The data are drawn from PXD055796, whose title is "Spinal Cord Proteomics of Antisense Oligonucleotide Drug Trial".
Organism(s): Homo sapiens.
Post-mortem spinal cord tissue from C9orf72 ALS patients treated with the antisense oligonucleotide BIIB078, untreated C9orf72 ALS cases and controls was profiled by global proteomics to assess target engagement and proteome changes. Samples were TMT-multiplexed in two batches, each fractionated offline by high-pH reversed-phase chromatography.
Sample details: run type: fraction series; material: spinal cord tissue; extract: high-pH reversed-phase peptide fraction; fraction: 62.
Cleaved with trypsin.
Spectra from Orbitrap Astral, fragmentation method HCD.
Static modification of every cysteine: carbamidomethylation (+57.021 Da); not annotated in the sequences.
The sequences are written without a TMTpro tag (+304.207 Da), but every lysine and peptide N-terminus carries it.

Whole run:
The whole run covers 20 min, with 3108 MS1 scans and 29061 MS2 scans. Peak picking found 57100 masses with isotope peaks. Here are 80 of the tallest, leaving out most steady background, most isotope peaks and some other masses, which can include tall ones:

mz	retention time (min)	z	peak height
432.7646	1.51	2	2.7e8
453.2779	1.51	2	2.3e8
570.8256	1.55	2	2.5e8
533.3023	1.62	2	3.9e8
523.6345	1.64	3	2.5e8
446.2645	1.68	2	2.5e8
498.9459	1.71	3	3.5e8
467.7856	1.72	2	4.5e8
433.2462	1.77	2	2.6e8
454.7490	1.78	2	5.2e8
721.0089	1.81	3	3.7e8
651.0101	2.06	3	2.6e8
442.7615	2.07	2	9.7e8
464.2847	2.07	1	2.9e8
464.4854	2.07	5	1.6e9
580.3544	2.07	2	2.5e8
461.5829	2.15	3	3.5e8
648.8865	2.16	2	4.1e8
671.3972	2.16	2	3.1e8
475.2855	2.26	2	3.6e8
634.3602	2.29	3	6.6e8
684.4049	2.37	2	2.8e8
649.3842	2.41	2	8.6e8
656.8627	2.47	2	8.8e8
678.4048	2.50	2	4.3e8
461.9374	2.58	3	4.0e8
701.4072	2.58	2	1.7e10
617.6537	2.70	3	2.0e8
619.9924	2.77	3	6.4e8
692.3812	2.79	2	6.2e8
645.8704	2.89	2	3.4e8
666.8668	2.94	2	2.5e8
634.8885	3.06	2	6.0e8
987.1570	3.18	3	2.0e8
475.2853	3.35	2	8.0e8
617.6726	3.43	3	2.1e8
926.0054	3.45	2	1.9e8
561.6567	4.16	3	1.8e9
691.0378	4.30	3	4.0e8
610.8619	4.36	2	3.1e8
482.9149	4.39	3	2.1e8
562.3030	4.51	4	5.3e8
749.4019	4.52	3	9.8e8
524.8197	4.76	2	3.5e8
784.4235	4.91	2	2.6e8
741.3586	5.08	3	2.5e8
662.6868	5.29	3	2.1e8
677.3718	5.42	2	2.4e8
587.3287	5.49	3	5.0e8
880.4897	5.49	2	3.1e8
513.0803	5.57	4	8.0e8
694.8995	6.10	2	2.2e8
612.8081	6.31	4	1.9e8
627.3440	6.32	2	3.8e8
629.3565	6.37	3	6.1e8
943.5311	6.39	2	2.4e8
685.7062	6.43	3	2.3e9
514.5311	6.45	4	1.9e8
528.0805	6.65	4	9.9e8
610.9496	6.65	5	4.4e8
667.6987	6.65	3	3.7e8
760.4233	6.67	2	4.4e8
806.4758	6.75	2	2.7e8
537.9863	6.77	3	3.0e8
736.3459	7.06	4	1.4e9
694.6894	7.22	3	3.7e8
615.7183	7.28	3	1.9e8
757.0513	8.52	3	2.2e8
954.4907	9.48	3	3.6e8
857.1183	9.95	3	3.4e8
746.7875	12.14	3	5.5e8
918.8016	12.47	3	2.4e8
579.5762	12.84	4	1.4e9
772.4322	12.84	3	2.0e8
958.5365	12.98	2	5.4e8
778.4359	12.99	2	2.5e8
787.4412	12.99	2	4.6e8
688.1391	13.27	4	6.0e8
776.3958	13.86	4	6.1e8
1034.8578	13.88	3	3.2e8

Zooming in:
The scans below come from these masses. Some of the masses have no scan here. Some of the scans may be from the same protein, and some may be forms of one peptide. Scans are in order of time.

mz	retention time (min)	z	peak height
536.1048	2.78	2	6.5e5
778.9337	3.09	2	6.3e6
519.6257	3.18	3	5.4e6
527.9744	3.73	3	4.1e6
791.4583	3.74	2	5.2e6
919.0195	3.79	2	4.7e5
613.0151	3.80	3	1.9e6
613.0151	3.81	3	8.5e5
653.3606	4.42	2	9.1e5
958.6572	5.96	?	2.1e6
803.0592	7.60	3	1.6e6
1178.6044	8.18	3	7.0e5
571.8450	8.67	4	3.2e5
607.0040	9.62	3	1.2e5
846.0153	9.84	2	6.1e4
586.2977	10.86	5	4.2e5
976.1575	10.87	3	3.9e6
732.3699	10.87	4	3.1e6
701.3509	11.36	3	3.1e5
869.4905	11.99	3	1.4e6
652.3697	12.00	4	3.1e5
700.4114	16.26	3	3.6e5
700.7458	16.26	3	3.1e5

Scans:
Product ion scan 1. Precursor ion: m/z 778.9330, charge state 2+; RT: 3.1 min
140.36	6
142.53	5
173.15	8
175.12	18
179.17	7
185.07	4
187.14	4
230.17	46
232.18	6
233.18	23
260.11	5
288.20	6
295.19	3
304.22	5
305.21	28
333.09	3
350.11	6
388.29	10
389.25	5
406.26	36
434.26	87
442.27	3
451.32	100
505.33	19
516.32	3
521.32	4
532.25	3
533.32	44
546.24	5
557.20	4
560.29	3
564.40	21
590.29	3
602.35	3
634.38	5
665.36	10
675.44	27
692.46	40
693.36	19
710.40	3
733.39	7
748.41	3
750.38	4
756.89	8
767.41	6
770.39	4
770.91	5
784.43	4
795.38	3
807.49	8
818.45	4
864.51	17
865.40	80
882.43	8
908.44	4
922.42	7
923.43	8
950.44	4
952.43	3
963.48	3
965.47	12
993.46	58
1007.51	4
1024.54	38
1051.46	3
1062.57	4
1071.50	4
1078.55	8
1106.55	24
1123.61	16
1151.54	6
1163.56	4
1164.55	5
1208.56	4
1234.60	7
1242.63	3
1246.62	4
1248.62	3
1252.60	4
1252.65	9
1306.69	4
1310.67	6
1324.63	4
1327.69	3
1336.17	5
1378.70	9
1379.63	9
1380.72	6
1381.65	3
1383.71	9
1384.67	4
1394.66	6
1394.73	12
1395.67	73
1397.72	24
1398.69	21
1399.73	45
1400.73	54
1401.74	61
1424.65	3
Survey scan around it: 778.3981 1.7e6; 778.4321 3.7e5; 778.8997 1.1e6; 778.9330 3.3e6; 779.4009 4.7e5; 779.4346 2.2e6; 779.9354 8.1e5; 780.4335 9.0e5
Assignments:
451.32  y1
564.40  y2
692.46  y3
807.49  y4
864.51  y5
1024.54  y6
1123.61  y7
434.26  b1
533.32  b2
693.36  b3
750.38  b4
865.40  b5
993.46  b6
1106.55  b7
675.44  y3-NH3
1007.51  y6-NH3
406.26  a1
505.33  a2
665.36  a3
965.47  a6
1078.55  a7
260.11  internal-VC
333.09  internal-CGD
305.21  tag ion
Leading candidate: EVCGDQIK [0.99]
Looks chimeric with: TVENCVCTLR/2 at m/z 778.40, with y1 175.12, y2 288.20, y3 389.25, b3 634.38, b4 748.41, b5 908.44, y7 922.42, y8 1051.46

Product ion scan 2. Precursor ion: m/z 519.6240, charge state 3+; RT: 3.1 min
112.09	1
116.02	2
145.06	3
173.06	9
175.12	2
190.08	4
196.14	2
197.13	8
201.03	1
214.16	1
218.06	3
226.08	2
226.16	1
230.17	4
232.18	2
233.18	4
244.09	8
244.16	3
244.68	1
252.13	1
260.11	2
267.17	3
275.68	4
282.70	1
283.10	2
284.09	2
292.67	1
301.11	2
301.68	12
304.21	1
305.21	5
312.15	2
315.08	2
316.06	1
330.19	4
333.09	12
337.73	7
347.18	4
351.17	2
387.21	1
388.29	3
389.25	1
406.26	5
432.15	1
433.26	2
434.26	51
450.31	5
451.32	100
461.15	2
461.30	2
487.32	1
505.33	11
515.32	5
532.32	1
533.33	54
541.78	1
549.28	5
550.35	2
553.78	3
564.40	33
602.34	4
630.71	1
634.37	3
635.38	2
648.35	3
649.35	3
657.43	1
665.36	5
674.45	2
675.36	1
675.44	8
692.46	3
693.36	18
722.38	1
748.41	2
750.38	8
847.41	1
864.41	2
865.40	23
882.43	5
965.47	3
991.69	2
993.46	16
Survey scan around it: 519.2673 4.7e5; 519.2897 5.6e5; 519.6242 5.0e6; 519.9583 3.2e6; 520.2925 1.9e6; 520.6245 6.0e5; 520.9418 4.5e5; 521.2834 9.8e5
Same neutral mass as scan 1, at another charge and at about the same time. The peaks in common include scan 1's b2, b3, b4, b5, b6, y1, y2 and y3.
Assignments:
451.32  y1
226.16  y1²⁺
564.40  y2
282.70  y2²⁺
692.46  y3
434.26  b1
533.33  b2
693.36  b3
750.38  b4
865.40  b5
993.46  b6
674.45  y3-H2O
675.44  y3-NH3
515.32  b2-H2O
406.26  a1
505.33  a2
665.36  a3
722.38  a4
965.47  a6
145.06  internal-GD-CO
173.06  internal-GD
218.06  internal-CG
244.09  internal-DQ
260.11  internal-VC
301.11  internal-GDQ
333.09  internal-CGD
432.15  internal-VCGD
461.15  internal-CGDQ
305.21  tag ion
Leading candidate: EVCGDQIK [0.99]

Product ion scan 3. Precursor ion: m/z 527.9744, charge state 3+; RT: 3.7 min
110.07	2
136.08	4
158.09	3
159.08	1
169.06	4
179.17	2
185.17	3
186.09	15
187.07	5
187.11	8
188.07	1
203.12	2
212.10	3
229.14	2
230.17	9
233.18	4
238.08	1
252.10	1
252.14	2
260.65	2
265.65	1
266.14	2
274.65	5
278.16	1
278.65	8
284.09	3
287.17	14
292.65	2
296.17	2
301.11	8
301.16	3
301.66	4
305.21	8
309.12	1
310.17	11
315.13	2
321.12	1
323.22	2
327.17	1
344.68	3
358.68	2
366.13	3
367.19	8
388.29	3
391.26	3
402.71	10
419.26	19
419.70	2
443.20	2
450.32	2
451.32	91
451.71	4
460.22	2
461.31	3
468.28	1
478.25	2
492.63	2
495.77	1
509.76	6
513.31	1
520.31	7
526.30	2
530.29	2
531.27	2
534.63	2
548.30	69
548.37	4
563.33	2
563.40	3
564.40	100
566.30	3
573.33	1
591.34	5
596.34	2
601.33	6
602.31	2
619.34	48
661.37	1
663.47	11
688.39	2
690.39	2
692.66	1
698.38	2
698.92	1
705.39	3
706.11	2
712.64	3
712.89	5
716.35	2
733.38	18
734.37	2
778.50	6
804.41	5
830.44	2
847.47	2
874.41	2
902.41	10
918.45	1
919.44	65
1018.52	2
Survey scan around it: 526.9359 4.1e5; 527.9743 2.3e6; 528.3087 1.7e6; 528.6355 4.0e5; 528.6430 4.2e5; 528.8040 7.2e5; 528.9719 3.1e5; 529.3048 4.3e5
Assignments:
451.32  y1
564.40  y2
663.47  y3
778.50  y4
419.26  b1
548.30  b2
619.34  b3
733.38  b4
804.41  b5
919.44  b6
1018.52  b7
573.33  y8-H2O²⁺
530.29  b2-H2O
531.27  b2-NH3
601.33  b3-H2O
602.31  b3-NH3
716.35  b4-NH3
902.41  b6-NH3
391.26  a1
520.31  a2
591.34  a3
705.39  a4
158.09  internal-AN-CO
159.08  internal-AD-CO
186.09  internal-AN
187.07  internal-AD
301.11  internal-NAD
315.13  internal-EAN
305.21  tag ion
Leading candidate: NEANADVLK [0.99]

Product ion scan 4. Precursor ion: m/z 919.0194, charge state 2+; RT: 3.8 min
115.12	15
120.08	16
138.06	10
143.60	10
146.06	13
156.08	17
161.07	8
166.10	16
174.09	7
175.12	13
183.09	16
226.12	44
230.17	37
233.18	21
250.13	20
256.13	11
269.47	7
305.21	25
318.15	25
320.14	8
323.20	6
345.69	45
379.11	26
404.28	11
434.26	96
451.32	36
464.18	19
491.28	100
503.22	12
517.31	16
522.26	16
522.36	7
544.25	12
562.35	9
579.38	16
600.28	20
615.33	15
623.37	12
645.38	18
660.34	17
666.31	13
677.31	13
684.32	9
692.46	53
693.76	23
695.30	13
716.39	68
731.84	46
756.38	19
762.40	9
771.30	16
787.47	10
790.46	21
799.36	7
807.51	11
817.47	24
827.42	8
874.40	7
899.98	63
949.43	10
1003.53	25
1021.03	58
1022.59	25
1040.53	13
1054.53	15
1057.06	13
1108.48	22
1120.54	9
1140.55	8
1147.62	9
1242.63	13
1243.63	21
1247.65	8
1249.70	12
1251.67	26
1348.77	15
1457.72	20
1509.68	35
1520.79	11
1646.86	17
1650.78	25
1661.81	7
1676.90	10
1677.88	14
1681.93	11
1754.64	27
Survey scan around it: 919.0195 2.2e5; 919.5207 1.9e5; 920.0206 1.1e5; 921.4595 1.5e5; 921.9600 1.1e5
Assignments:
451.32  y1
579.38  y2
692.46  y3
1022.59  y6
1249.70  y8
434.26  b1
491.28  b2
716.39  b4
562.35  y2-NH3
305.21  tag ion
Leading candidate: EGPQVSENLQK [0.99]

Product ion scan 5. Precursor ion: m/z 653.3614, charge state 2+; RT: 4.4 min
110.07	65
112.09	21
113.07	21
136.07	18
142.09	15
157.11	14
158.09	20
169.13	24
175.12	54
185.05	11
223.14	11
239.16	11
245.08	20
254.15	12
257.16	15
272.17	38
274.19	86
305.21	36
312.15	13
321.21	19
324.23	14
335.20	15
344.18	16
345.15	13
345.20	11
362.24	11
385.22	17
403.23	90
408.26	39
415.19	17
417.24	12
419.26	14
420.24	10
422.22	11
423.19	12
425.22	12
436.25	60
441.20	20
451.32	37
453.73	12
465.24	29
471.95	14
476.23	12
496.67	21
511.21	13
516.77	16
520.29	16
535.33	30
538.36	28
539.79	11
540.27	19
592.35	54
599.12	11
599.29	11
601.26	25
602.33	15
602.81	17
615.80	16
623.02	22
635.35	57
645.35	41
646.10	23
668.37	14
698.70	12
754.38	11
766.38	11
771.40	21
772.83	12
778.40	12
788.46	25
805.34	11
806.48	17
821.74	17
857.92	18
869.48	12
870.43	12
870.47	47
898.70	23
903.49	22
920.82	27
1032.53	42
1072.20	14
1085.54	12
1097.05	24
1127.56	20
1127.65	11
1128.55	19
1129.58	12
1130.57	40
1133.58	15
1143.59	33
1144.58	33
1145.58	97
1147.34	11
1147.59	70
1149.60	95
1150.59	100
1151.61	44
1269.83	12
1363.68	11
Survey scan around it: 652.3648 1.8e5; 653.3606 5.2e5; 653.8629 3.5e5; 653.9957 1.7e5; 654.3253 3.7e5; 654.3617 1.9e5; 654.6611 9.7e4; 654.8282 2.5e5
Assignments:
175.12  y1
274.19  y2
403.23  y3
771.40  y7
870.47  y8
436.25  b1
535.33  b2
592.35  b3
788.46  b5
903.49  b6
1032.53  b7
157.11  y1-H2O
158.09  y1-NH3
257.16  y2-NH3
385.22  y3-H2O
754.38  y7-NH3
408.26  a1
254.15  internal-VGP
312.15  internal-PVD
441.20  internal-PVDE
112.09  imm R-NH3
305.21  tag ion
Leading candidate: MVGPVDEVR [0.99]

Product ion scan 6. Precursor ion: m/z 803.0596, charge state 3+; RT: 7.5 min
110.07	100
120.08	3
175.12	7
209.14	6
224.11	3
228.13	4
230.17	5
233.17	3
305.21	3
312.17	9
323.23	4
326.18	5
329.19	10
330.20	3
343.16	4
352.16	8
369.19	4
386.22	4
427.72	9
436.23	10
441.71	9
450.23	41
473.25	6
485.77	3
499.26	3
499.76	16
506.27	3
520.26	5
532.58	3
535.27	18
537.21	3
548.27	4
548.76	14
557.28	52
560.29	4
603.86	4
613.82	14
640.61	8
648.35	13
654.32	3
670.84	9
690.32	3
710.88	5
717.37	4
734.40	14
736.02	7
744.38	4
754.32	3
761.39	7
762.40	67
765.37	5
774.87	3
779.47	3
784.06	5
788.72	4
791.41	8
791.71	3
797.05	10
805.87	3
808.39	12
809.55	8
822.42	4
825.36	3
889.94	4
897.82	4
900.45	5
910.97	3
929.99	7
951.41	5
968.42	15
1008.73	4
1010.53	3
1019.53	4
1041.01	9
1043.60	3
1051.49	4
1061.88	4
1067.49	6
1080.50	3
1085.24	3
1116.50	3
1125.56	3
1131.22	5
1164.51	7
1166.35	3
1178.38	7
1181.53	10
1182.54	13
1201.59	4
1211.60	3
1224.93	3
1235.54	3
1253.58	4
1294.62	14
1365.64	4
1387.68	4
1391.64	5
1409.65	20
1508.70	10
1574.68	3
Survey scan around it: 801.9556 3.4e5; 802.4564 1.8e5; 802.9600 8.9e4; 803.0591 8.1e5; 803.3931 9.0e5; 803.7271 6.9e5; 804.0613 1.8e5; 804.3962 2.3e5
Assignments:
175.12  y1
329.19  y3
386.22  y4
473.25  y5
808.39  y8
968.42  y9
1067.49  y10
1181.53  y11
1294.62  y12
1409.65  y13
1508.70  y14
535.27  b2
648.35  b3
762.40  b4
450.23  b5²⁺
499.76  b6²⁺
557.28  b7²⁺
613.82  b8²⁺
670.84  b9²⁺
312.17  y3-NH3
369.19  y4-NH3
690.32  y7-NH3
951.41  y9-NH3
1164.51  y11-NH3
1391.64  y13-H2O
744.38  b4-H2O
441.71  b5-NH3²⁺
548.27  b7-H2O²⁺
548.76  b7-NH3²⁺
734.40  a4
797.05  precursor-H2O³⁺
228.13  internal-LN
343.16  internal-DLN
352.16  internal-HVD
110.07  imm H
120.08  imm F
305.21  tag ion
Leading candidate: DDLNHVDLNVCTSFSGPGR [0.99]

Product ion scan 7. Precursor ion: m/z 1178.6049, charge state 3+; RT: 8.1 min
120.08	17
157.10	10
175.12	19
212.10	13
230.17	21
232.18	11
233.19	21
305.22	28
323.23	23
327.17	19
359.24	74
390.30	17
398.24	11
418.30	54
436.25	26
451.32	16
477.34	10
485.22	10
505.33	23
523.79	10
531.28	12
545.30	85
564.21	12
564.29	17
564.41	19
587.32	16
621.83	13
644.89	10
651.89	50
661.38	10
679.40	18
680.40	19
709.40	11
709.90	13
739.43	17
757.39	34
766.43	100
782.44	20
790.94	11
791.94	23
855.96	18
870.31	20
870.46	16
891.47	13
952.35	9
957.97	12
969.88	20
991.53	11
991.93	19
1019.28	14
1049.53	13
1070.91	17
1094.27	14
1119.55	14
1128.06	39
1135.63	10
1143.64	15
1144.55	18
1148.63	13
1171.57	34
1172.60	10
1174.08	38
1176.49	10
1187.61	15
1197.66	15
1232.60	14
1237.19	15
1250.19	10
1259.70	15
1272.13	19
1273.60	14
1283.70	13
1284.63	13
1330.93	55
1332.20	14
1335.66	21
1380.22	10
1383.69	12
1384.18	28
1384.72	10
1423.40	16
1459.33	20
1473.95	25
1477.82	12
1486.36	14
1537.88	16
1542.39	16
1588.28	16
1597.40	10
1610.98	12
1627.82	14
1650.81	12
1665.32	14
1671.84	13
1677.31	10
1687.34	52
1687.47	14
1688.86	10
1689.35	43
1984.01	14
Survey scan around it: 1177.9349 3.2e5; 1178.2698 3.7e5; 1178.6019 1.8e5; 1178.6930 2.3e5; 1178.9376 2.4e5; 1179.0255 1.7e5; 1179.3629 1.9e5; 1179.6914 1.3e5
Assignments:
175.12  y1
359.24  y3
545.30  y5
757.39  y7
870.46  y8
651.89  y9²⁺
709.40  y10²⁺
790.94  y11²⁺
1383.69  y24²⁺
418.30  b1
505.33  b2
679.40  b4
766.43  b5
991.53  b8
661.38  b4-H2O
390.30  a1
477.34  a2
305.22  tag ion
680.40  b4 iso1
709.90  y10²⁺ iso1
Leading candidate: LSSSSPGATVSPSSSDAEYDKLPDADLAR via the M+2 peak [0.90]

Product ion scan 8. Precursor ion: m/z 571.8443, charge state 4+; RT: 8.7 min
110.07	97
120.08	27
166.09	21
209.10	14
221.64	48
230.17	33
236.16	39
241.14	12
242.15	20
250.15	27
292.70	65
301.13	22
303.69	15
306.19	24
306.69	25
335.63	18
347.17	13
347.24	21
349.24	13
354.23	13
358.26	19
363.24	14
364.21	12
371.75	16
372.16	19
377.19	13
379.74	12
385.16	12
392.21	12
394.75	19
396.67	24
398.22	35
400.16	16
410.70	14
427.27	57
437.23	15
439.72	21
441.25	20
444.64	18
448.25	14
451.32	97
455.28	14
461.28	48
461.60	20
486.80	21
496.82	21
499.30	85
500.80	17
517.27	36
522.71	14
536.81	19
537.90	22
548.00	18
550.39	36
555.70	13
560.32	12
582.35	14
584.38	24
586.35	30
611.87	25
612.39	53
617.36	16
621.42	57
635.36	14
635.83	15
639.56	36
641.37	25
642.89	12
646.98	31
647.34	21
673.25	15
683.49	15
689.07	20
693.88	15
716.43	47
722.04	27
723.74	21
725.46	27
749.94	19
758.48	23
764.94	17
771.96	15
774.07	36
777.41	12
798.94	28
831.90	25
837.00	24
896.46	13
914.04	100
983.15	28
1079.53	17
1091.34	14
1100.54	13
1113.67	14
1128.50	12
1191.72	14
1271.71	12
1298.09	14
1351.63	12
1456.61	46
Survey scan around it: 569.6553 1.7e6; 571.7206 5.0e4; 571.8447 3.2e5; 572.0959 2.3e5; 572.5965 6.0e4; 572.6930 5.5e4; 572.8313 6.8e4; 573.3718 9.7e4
Assignments:
451.32  y1
550.39  y2
621.42  y3
758.48  y4
379.74  y4²⁺
461.28  y5²⁺
586.35  y7²⁺
642.89  y8²⁺
716.43  y9²⁺
837.00  y11²⁺
221.64  b1²⁺
499.30  b2
250.15  b2²⁺
612.39  b3
306.69  b3²⁺
725.46  b4
363.24  b4²⁺
427.27  b5²⁺
500.80  b6²⁺
1113.67  b7
455.28  b9³⁺
241.14  b2-H2O²⁺
354.23  b4-H2O²⁺
617.36  b8-NH3²⁺
584.38  a3
372.16  internal-YHA
398.22  internal-FLH
110.07  imm H
120.08  imm F
Leading candidate: HGILQFLHIYHAVK [0.99]

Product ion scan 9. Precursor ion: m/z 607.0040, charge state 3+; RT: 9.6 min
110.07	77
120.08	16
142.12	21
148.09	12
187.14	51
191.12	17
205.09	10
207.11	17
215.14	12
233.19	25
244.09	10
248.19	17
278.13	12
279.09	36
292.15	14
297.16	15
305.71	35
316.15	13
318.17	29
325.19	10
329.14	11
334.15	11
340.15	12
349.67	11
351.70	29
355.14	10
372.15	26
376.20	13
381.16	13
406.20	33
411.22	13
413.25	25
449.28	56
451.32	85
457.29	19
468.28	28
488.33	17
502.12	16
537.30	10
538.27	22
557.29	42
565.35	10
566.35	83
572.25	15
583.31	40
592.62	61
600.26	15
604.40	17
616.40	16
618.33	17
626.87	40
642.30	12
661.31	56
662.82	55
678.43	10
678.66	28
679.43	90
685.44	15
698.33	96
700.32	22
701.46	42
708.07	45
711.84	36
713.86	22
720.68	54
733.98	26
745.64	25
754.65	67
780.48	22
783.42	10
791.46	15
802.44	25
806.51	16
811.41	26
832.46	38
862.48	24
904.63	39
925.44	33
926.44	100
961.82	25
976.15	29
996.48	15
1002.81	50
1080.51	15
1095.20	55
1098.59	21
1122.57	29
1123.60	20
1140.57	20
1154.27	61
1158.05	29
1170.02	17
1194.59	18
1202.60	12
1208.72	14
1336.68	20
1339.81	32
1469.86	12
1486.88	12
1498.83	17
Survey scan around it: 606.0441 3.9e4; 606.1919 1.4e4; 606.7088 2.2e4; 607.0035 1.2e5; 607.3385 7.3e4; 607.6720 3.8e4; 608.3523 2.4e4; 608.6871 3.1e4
Assignments:
451.32  y1
566.35  y2
679.43  y3
780.48  y4
468.28  b1
583.31  b2
698.33  b3
811.41  b4
926.44  b5
1140.57  b7
1122.57  b7-H2O
783.42  a4
Leading candidate: YN(deam)DIDLTIDK [0.99]

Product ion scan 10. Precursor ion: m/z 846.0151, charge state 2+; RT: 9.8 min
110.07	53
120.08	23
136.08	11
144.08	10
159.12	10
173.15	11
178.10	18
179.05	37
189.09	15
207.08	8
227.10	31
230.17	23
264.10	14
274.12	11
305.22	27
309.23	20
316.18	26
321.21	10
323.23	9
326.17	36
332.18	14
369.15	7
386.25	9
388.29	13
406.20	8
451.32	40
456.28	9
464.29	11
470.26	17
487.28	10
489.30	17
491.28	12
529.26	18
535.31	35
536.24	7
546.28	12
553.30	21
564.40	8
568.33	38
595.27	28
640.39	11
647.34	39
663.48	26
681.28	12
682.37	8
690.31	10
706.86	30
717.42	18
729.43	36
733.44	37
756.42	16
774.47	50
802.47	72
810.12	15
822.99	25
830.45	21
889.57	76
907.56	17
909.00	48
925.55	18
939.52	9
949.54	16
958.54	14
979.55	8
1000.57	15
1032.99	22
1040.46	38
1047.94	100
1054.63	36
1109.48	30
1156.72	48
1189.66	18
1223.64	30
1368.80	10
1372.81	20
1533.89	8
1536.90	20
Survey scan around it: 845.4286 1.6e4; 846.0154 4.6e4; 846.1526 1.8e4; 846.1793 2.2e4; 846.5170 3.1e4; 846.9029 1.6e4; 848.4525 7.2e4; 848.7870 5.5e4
Assignments:
451.32  y1
564.40  y2
663.48  y3
889.57  y5
1156.72  y8
535.31  b2
802.47  b5
774.47  a5
305.22  tag ion
Leading candidate: TEGPIPEVLK [0.98]

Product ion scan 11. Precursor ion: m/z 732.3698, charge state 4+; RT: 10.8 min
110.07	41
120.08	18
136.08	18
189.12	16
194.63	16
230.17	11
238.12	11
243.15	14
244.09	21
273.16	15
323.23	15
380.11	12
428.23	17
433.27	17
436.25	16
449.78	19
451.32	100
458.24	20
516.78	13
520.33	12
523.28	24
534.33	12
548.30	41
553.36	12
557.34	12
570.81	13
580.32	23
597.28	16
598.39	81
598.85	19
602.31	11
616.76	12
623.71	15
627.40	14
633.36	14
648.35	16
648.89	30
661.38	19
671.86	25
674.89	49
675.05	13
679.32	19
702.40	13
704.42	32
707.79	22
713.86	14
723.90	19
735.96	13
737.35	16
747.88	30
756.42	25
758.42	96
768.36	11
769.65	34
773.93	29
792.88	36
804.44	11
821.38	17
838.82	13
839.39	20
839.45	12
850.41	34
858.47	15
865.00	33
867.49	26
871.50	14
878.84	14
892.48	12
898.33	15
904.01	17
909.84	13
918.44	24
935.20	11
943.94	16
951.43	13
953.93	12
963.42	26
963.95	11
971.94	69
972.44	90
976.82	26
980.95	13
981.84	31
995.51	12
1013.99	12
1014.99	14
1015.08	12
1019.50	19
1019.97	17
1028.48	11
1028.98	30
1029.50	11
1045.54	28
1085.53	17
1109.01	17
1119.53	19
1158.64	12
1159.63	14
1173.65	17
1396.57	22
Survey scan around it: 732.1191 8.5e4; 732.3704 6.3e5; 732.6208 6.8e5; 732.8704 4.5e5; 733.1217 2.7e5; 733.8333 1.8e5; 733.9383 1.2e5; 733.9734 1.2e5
Assignments:
451.32  y1
598.39  y2
758.42  y3
871.50  y4
436.25  y4²⁺
671.86  y8²⁺
433.27  b1
548.30  b2
1045.54  b7
1158.64  b8
648.35  b9²⁺
792.88  b11²⁺
971.94  b14²⁺
1028.48  b15²⁺
963.42  b14-NH3²⁺
1019.50  b15-H2O²⁺
1019.97  b15-NH3²⁺
110.07  imm H
120.08  imm F
972.44  b14²⁺ iso1
Leading candidate: QDPGTELLHCENEDLICFK [0.99]

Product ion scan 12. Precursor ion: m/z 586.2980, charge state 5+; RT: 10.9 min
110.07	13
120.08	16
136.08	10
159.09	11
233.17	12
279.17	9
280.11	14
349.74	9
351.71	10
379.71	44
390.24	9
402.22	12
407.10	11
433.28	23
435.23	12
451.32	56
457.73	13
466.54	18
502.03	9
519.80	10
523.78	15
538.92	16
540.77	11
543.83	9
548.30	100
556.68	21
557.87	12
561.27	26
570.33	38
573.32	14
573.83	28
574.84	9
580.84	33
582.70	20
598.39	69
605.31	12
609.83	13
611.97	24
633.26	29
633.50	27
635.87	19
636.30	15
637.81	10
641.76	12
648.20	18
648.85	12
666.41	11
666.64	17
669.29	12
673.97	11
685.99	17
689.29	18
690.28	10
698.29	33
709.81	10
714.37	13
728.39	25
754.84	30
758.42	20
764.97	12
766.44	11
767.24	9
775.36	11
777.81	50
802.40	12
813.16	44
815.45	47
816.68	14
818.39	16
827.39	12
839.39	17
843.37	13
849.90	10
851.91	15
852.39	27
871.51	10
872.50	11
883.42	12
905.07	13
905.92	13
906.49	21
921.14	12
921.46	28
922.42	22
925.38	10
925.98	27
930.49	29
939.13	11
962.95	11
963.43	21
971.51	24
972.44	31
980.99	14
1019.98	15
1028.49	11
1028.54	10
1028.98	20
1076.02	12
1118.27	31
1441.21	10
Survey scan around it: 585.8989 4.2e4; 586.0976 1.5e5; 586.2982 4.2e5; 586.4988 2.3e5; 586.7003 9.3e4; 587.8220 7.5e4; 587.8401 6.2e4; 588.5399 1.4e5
Assignments:
451.32  y1
598.39  y2
758.42  y3
379.71  y3²⁺
871.51  y4
433.28  b1
548.30  b2
849.90  b12²⁺
1028.49  b15²⁺
1028.54  b7-NH3
905.92  b13-NH3²⁺
962.95  b14-H2O²⁺
963.43  b14-NH3²⁺
1019.98  b15-NH3²⁺
1076.02  b16-H2O²⁺
582.70  precursor-NH3⁵⁺
110.07  imm H
120.08  imm F
Leading candidate: QDPGTELLHCENEDLICFK via the M+1 peak [0.90]

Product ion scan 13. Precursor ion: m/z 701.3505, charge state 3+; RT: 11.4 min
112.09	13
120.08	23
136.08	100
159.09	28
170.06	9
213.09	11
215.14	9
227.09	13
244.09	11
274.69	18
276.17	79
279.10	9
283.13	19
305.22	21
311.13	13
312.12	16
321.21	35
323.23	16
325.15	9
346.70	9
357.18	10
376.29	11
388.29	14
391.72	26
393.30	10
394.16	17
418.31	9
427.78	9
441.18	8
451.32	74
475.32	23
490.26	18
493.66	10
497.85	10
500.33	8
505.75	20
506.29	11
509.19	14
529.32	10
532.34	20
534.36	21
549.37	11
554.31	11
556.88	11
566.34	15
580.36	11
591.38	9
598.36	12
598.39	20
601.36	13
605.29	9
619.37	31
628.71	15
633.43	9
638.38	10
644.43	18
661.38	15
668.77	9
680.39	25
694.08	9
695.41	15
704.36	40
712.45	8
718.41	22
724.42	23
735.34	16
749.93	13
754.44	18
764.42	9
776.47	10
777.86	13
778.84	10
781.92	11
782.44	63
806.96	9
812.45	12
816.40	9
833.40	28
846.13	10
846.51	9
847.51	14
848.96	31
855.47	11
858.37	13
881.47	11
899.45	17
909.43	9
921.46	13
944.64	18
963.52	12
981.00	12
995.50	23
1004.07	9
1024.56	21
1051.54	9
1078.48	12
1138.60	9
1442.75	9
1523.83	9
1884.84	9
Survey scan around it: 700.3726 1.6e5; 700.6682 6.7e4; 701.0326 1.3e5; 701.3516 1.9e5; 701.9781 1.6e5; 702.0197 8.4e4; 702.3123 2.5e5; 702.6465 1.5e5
Assignments:
276.17  y2
490.26  y4
605.29  y5
704.36  y6
833.40  y7
1078.48  y9
418.31  b1
532.34  b2
619.37  b3
782.44  b4
1024.56  b6
1138.60  b7
601.36  b3-H2O
764.42  b4-H2O
591.38  a3
754.44  a4
112.09  imm R-NH3
136.08  imm Y
Leading candidate: LNSYLENMEVDVDTR [0.99]

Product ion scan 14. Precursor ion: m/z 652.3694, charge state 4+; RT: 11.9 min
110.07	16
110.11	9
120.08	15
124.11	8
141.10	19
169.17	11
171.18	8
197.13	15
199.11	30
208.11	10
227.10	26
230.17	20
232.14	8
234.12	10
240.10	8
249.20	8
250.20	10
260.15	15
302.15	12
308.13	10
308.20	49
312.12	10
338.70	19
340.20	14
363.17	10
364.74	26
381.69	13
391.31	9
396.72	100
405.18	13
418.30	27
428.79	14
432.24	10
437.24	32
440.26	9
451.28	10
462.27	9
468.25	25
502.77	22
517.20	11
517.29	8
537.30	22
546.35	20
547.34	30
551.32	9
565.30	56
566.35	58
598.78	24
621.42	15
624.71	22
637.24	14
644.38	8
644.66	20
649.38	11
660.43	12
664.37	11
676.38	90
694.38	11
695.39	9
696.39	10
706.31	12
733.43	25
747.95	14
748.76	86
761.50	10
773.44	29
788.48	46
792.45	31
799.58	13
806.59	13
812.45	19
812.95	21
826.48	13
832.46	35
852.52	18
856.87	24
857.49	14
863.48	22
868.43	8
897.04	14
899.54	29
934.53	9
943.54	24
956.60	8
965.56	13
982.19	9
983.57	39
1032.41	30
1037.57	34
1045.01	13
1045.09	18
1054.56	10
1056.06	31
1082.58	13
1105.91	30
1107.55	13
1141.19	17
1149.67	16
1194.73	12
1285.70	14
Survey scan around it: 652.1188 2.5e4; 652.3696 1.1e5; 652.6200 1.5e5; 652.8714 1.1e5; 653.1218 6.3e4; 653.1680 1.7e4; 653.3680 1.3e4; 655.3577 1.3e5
Assignments:
566.35  y2
695.39  y3
792.45  y4
396.72  y4²⁺
863.48  y5
432.24  y5²⁺
812.45  y12²⁺
418.30  b1
547.34  b2
676.38  b3
773.44  b4
983.57  b6
965.56  b6-H2O
308.20  internal-PPI
437.24  internal-EPPI
565.30  internal-PPLEQ
812.95  y12²⁺ iso1
Leading candidate: IEEPPIPPLEQPVAPEDK [0.99]

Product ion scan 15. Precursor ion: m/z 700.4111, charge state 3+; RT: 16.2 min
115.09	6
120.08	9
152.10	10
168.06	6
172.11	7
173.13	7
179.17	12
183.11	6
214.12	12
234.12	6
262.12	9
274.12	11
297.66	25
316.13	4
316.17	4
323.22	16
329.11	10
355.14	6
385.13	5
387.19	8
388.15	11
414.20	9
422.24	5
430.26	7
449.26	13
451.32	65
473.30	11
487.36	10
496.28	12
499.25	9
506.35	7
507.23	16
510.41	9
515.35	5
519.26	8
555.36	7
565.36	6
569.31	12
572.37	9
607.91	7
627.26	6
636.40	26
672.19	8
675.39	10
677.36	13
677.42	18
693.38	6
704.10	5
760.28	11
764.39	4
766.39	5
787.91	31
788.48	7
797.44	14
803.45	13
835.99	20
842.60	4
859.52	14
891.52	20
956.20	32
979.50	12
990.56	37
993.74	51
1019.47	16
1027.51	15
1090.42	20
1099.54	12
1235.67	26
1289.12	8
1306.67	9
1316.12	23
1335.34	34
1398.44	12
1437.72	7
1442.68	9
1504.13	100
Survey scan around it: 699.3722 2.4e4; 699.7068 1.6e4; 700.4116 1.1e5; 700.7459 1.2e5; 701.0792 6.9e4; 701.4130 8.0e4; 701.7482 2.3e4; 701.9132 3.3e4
Assignments:
451.32  y1
565.36  y2
636.40  y3
449.26  y5²⁺
675.39  b3
788.48  b4
859.52  b5
990.56  b6
120.08  imm F
Leading candidate: QELLAMLVNFANK [0.99]

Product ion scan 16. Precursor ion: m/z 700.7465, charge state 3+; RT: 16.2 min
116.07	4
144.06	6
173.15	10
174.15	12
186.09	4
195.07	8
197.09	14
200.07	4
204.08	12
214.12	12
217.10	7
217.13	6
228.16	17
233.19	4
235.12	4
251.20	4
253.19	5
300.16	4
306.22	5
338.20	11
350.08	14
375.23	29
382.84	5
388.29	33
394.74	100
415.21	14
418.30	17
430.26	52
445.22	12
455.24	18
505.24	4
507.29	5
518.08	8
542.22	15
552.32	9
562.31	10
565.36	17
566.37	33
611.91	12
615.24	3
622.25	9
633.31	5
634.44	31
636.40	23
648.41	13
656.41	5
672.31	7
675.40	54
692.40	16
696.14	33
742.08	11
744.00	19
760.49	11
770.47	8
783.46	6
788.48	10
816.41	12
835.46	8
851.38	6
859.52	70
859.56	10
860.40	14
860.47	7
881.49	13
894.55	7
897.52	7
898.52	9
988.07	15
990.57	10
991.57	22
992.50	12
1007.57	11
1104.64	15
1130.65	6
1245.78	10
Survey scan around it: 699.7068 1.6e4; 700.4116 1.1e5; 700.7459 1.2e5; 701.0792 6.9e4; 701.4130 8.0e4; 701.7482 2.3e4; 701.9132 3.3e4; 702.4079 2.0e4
Assignments:
565.36  y2
636.40  y3
783.46  y4
897.52  y5
562.31  b2
675.40  b3
788.48  b4
859.52  b5
990.57  b6
770.47  b4-H2O
760.49  a4
566.37  y2 iso1
898.52  y5 iso1
991.57  b6 iso1
Leading candidate: QELLAMLVNFANK via the M+1 peak [0.99]

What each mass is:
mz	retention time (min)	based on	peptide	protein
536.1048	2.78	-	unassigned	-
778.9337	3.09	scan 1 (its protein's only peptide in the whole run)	EVCGDQIK	BSCL2 (rests on one peptide)
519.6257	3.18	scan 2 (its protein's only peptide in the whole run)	EVCGDQIK	BSCL2 (rests on one peptide)
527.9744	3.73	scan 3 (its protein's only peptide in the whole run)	NEANADVLK	RELL1 (rests on one peptide)
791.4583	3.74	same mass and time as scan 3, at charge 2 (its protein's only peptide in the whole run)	NEANADVLK	RELL1 (rests on one peptide)
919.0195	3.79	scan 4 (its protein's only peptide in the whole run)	EGPQVSENLQK	NCOA7 (rests on one peptide)
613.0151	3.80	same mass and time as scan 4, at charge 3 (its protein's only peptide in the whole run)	EGPQVSENLQK	NCOA7 (rests on one peptide)
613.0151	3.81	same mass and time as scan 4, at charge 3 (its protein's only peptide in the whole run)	EGPQVSENLQK	NCOA7 (rests on one peptide)
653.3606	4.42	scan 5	MVGPVDEVR	CTSD
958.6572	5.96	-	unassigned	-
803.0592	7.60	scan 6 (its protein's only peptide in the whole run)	DDLNHVDLNVCTSFSGPGR	CD109 (rests on one peptide)
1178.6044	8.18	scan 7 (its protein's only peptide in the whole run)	LSSSSPGATVSPSSSDAEYDKLPDADLAR via the M+2 peak	NCOA7 (rests on one peptide)
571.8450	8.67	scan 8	HGILQFLHIYHAVK	GCLC
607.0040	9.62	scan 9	YN(deam)DIDLTIDK	GCLC
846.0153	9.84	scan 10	TEGPIPEVLK	CTSD
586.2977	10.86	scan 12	QDPGTELLHCENEDLICFK via the M+1 peak	HINT3
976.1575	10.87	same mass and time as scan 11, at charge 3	QDPGTELLHCENEDLICFK	HINT3
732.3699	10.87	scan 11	QDPGTELLHCENEDLICFK	HINT3
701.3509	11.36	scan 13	LNSYLENMEVDVDTR	GCLC
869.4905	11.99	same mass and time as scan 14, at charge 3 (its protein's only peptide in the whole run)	IEEPPIPPLEQPVAPEDK	UBE2O (rests on one peptide)
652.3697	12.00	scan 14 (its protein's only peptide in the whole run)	IEEPPIPPLEQPVAPEDK	UBE2O (rests on one peptide)
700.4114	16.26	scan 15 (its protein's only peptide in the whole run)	QELLAMLVNFANK	SOWAHC (rests on one peptide)
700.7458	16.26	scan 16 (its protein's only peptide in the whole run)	QELLAMLVNFANK via the M+1 peak	SOWAHC (rests on one peptide)

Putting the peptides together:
- Scans 4 and 7: 2 peptides of Nuclear receptor coactivator 7 (NCOA7, Q8NI08). These scans cover residues 169-197 and 532-542 of its 942 residues.
- Scans 5 and 10: 2 peptides of Cathepsin D (CTSD, P07339). These scans cover residues 63-72 and 301-309 of its 412 residues.
- Scans 8, 9 and 13: 3 peptides of Glutamate--cysteine ligase catalytic subunit (GCLC, P48506). These scans cover residues 25-38, 343-352 and 538-552 of its 637 residues.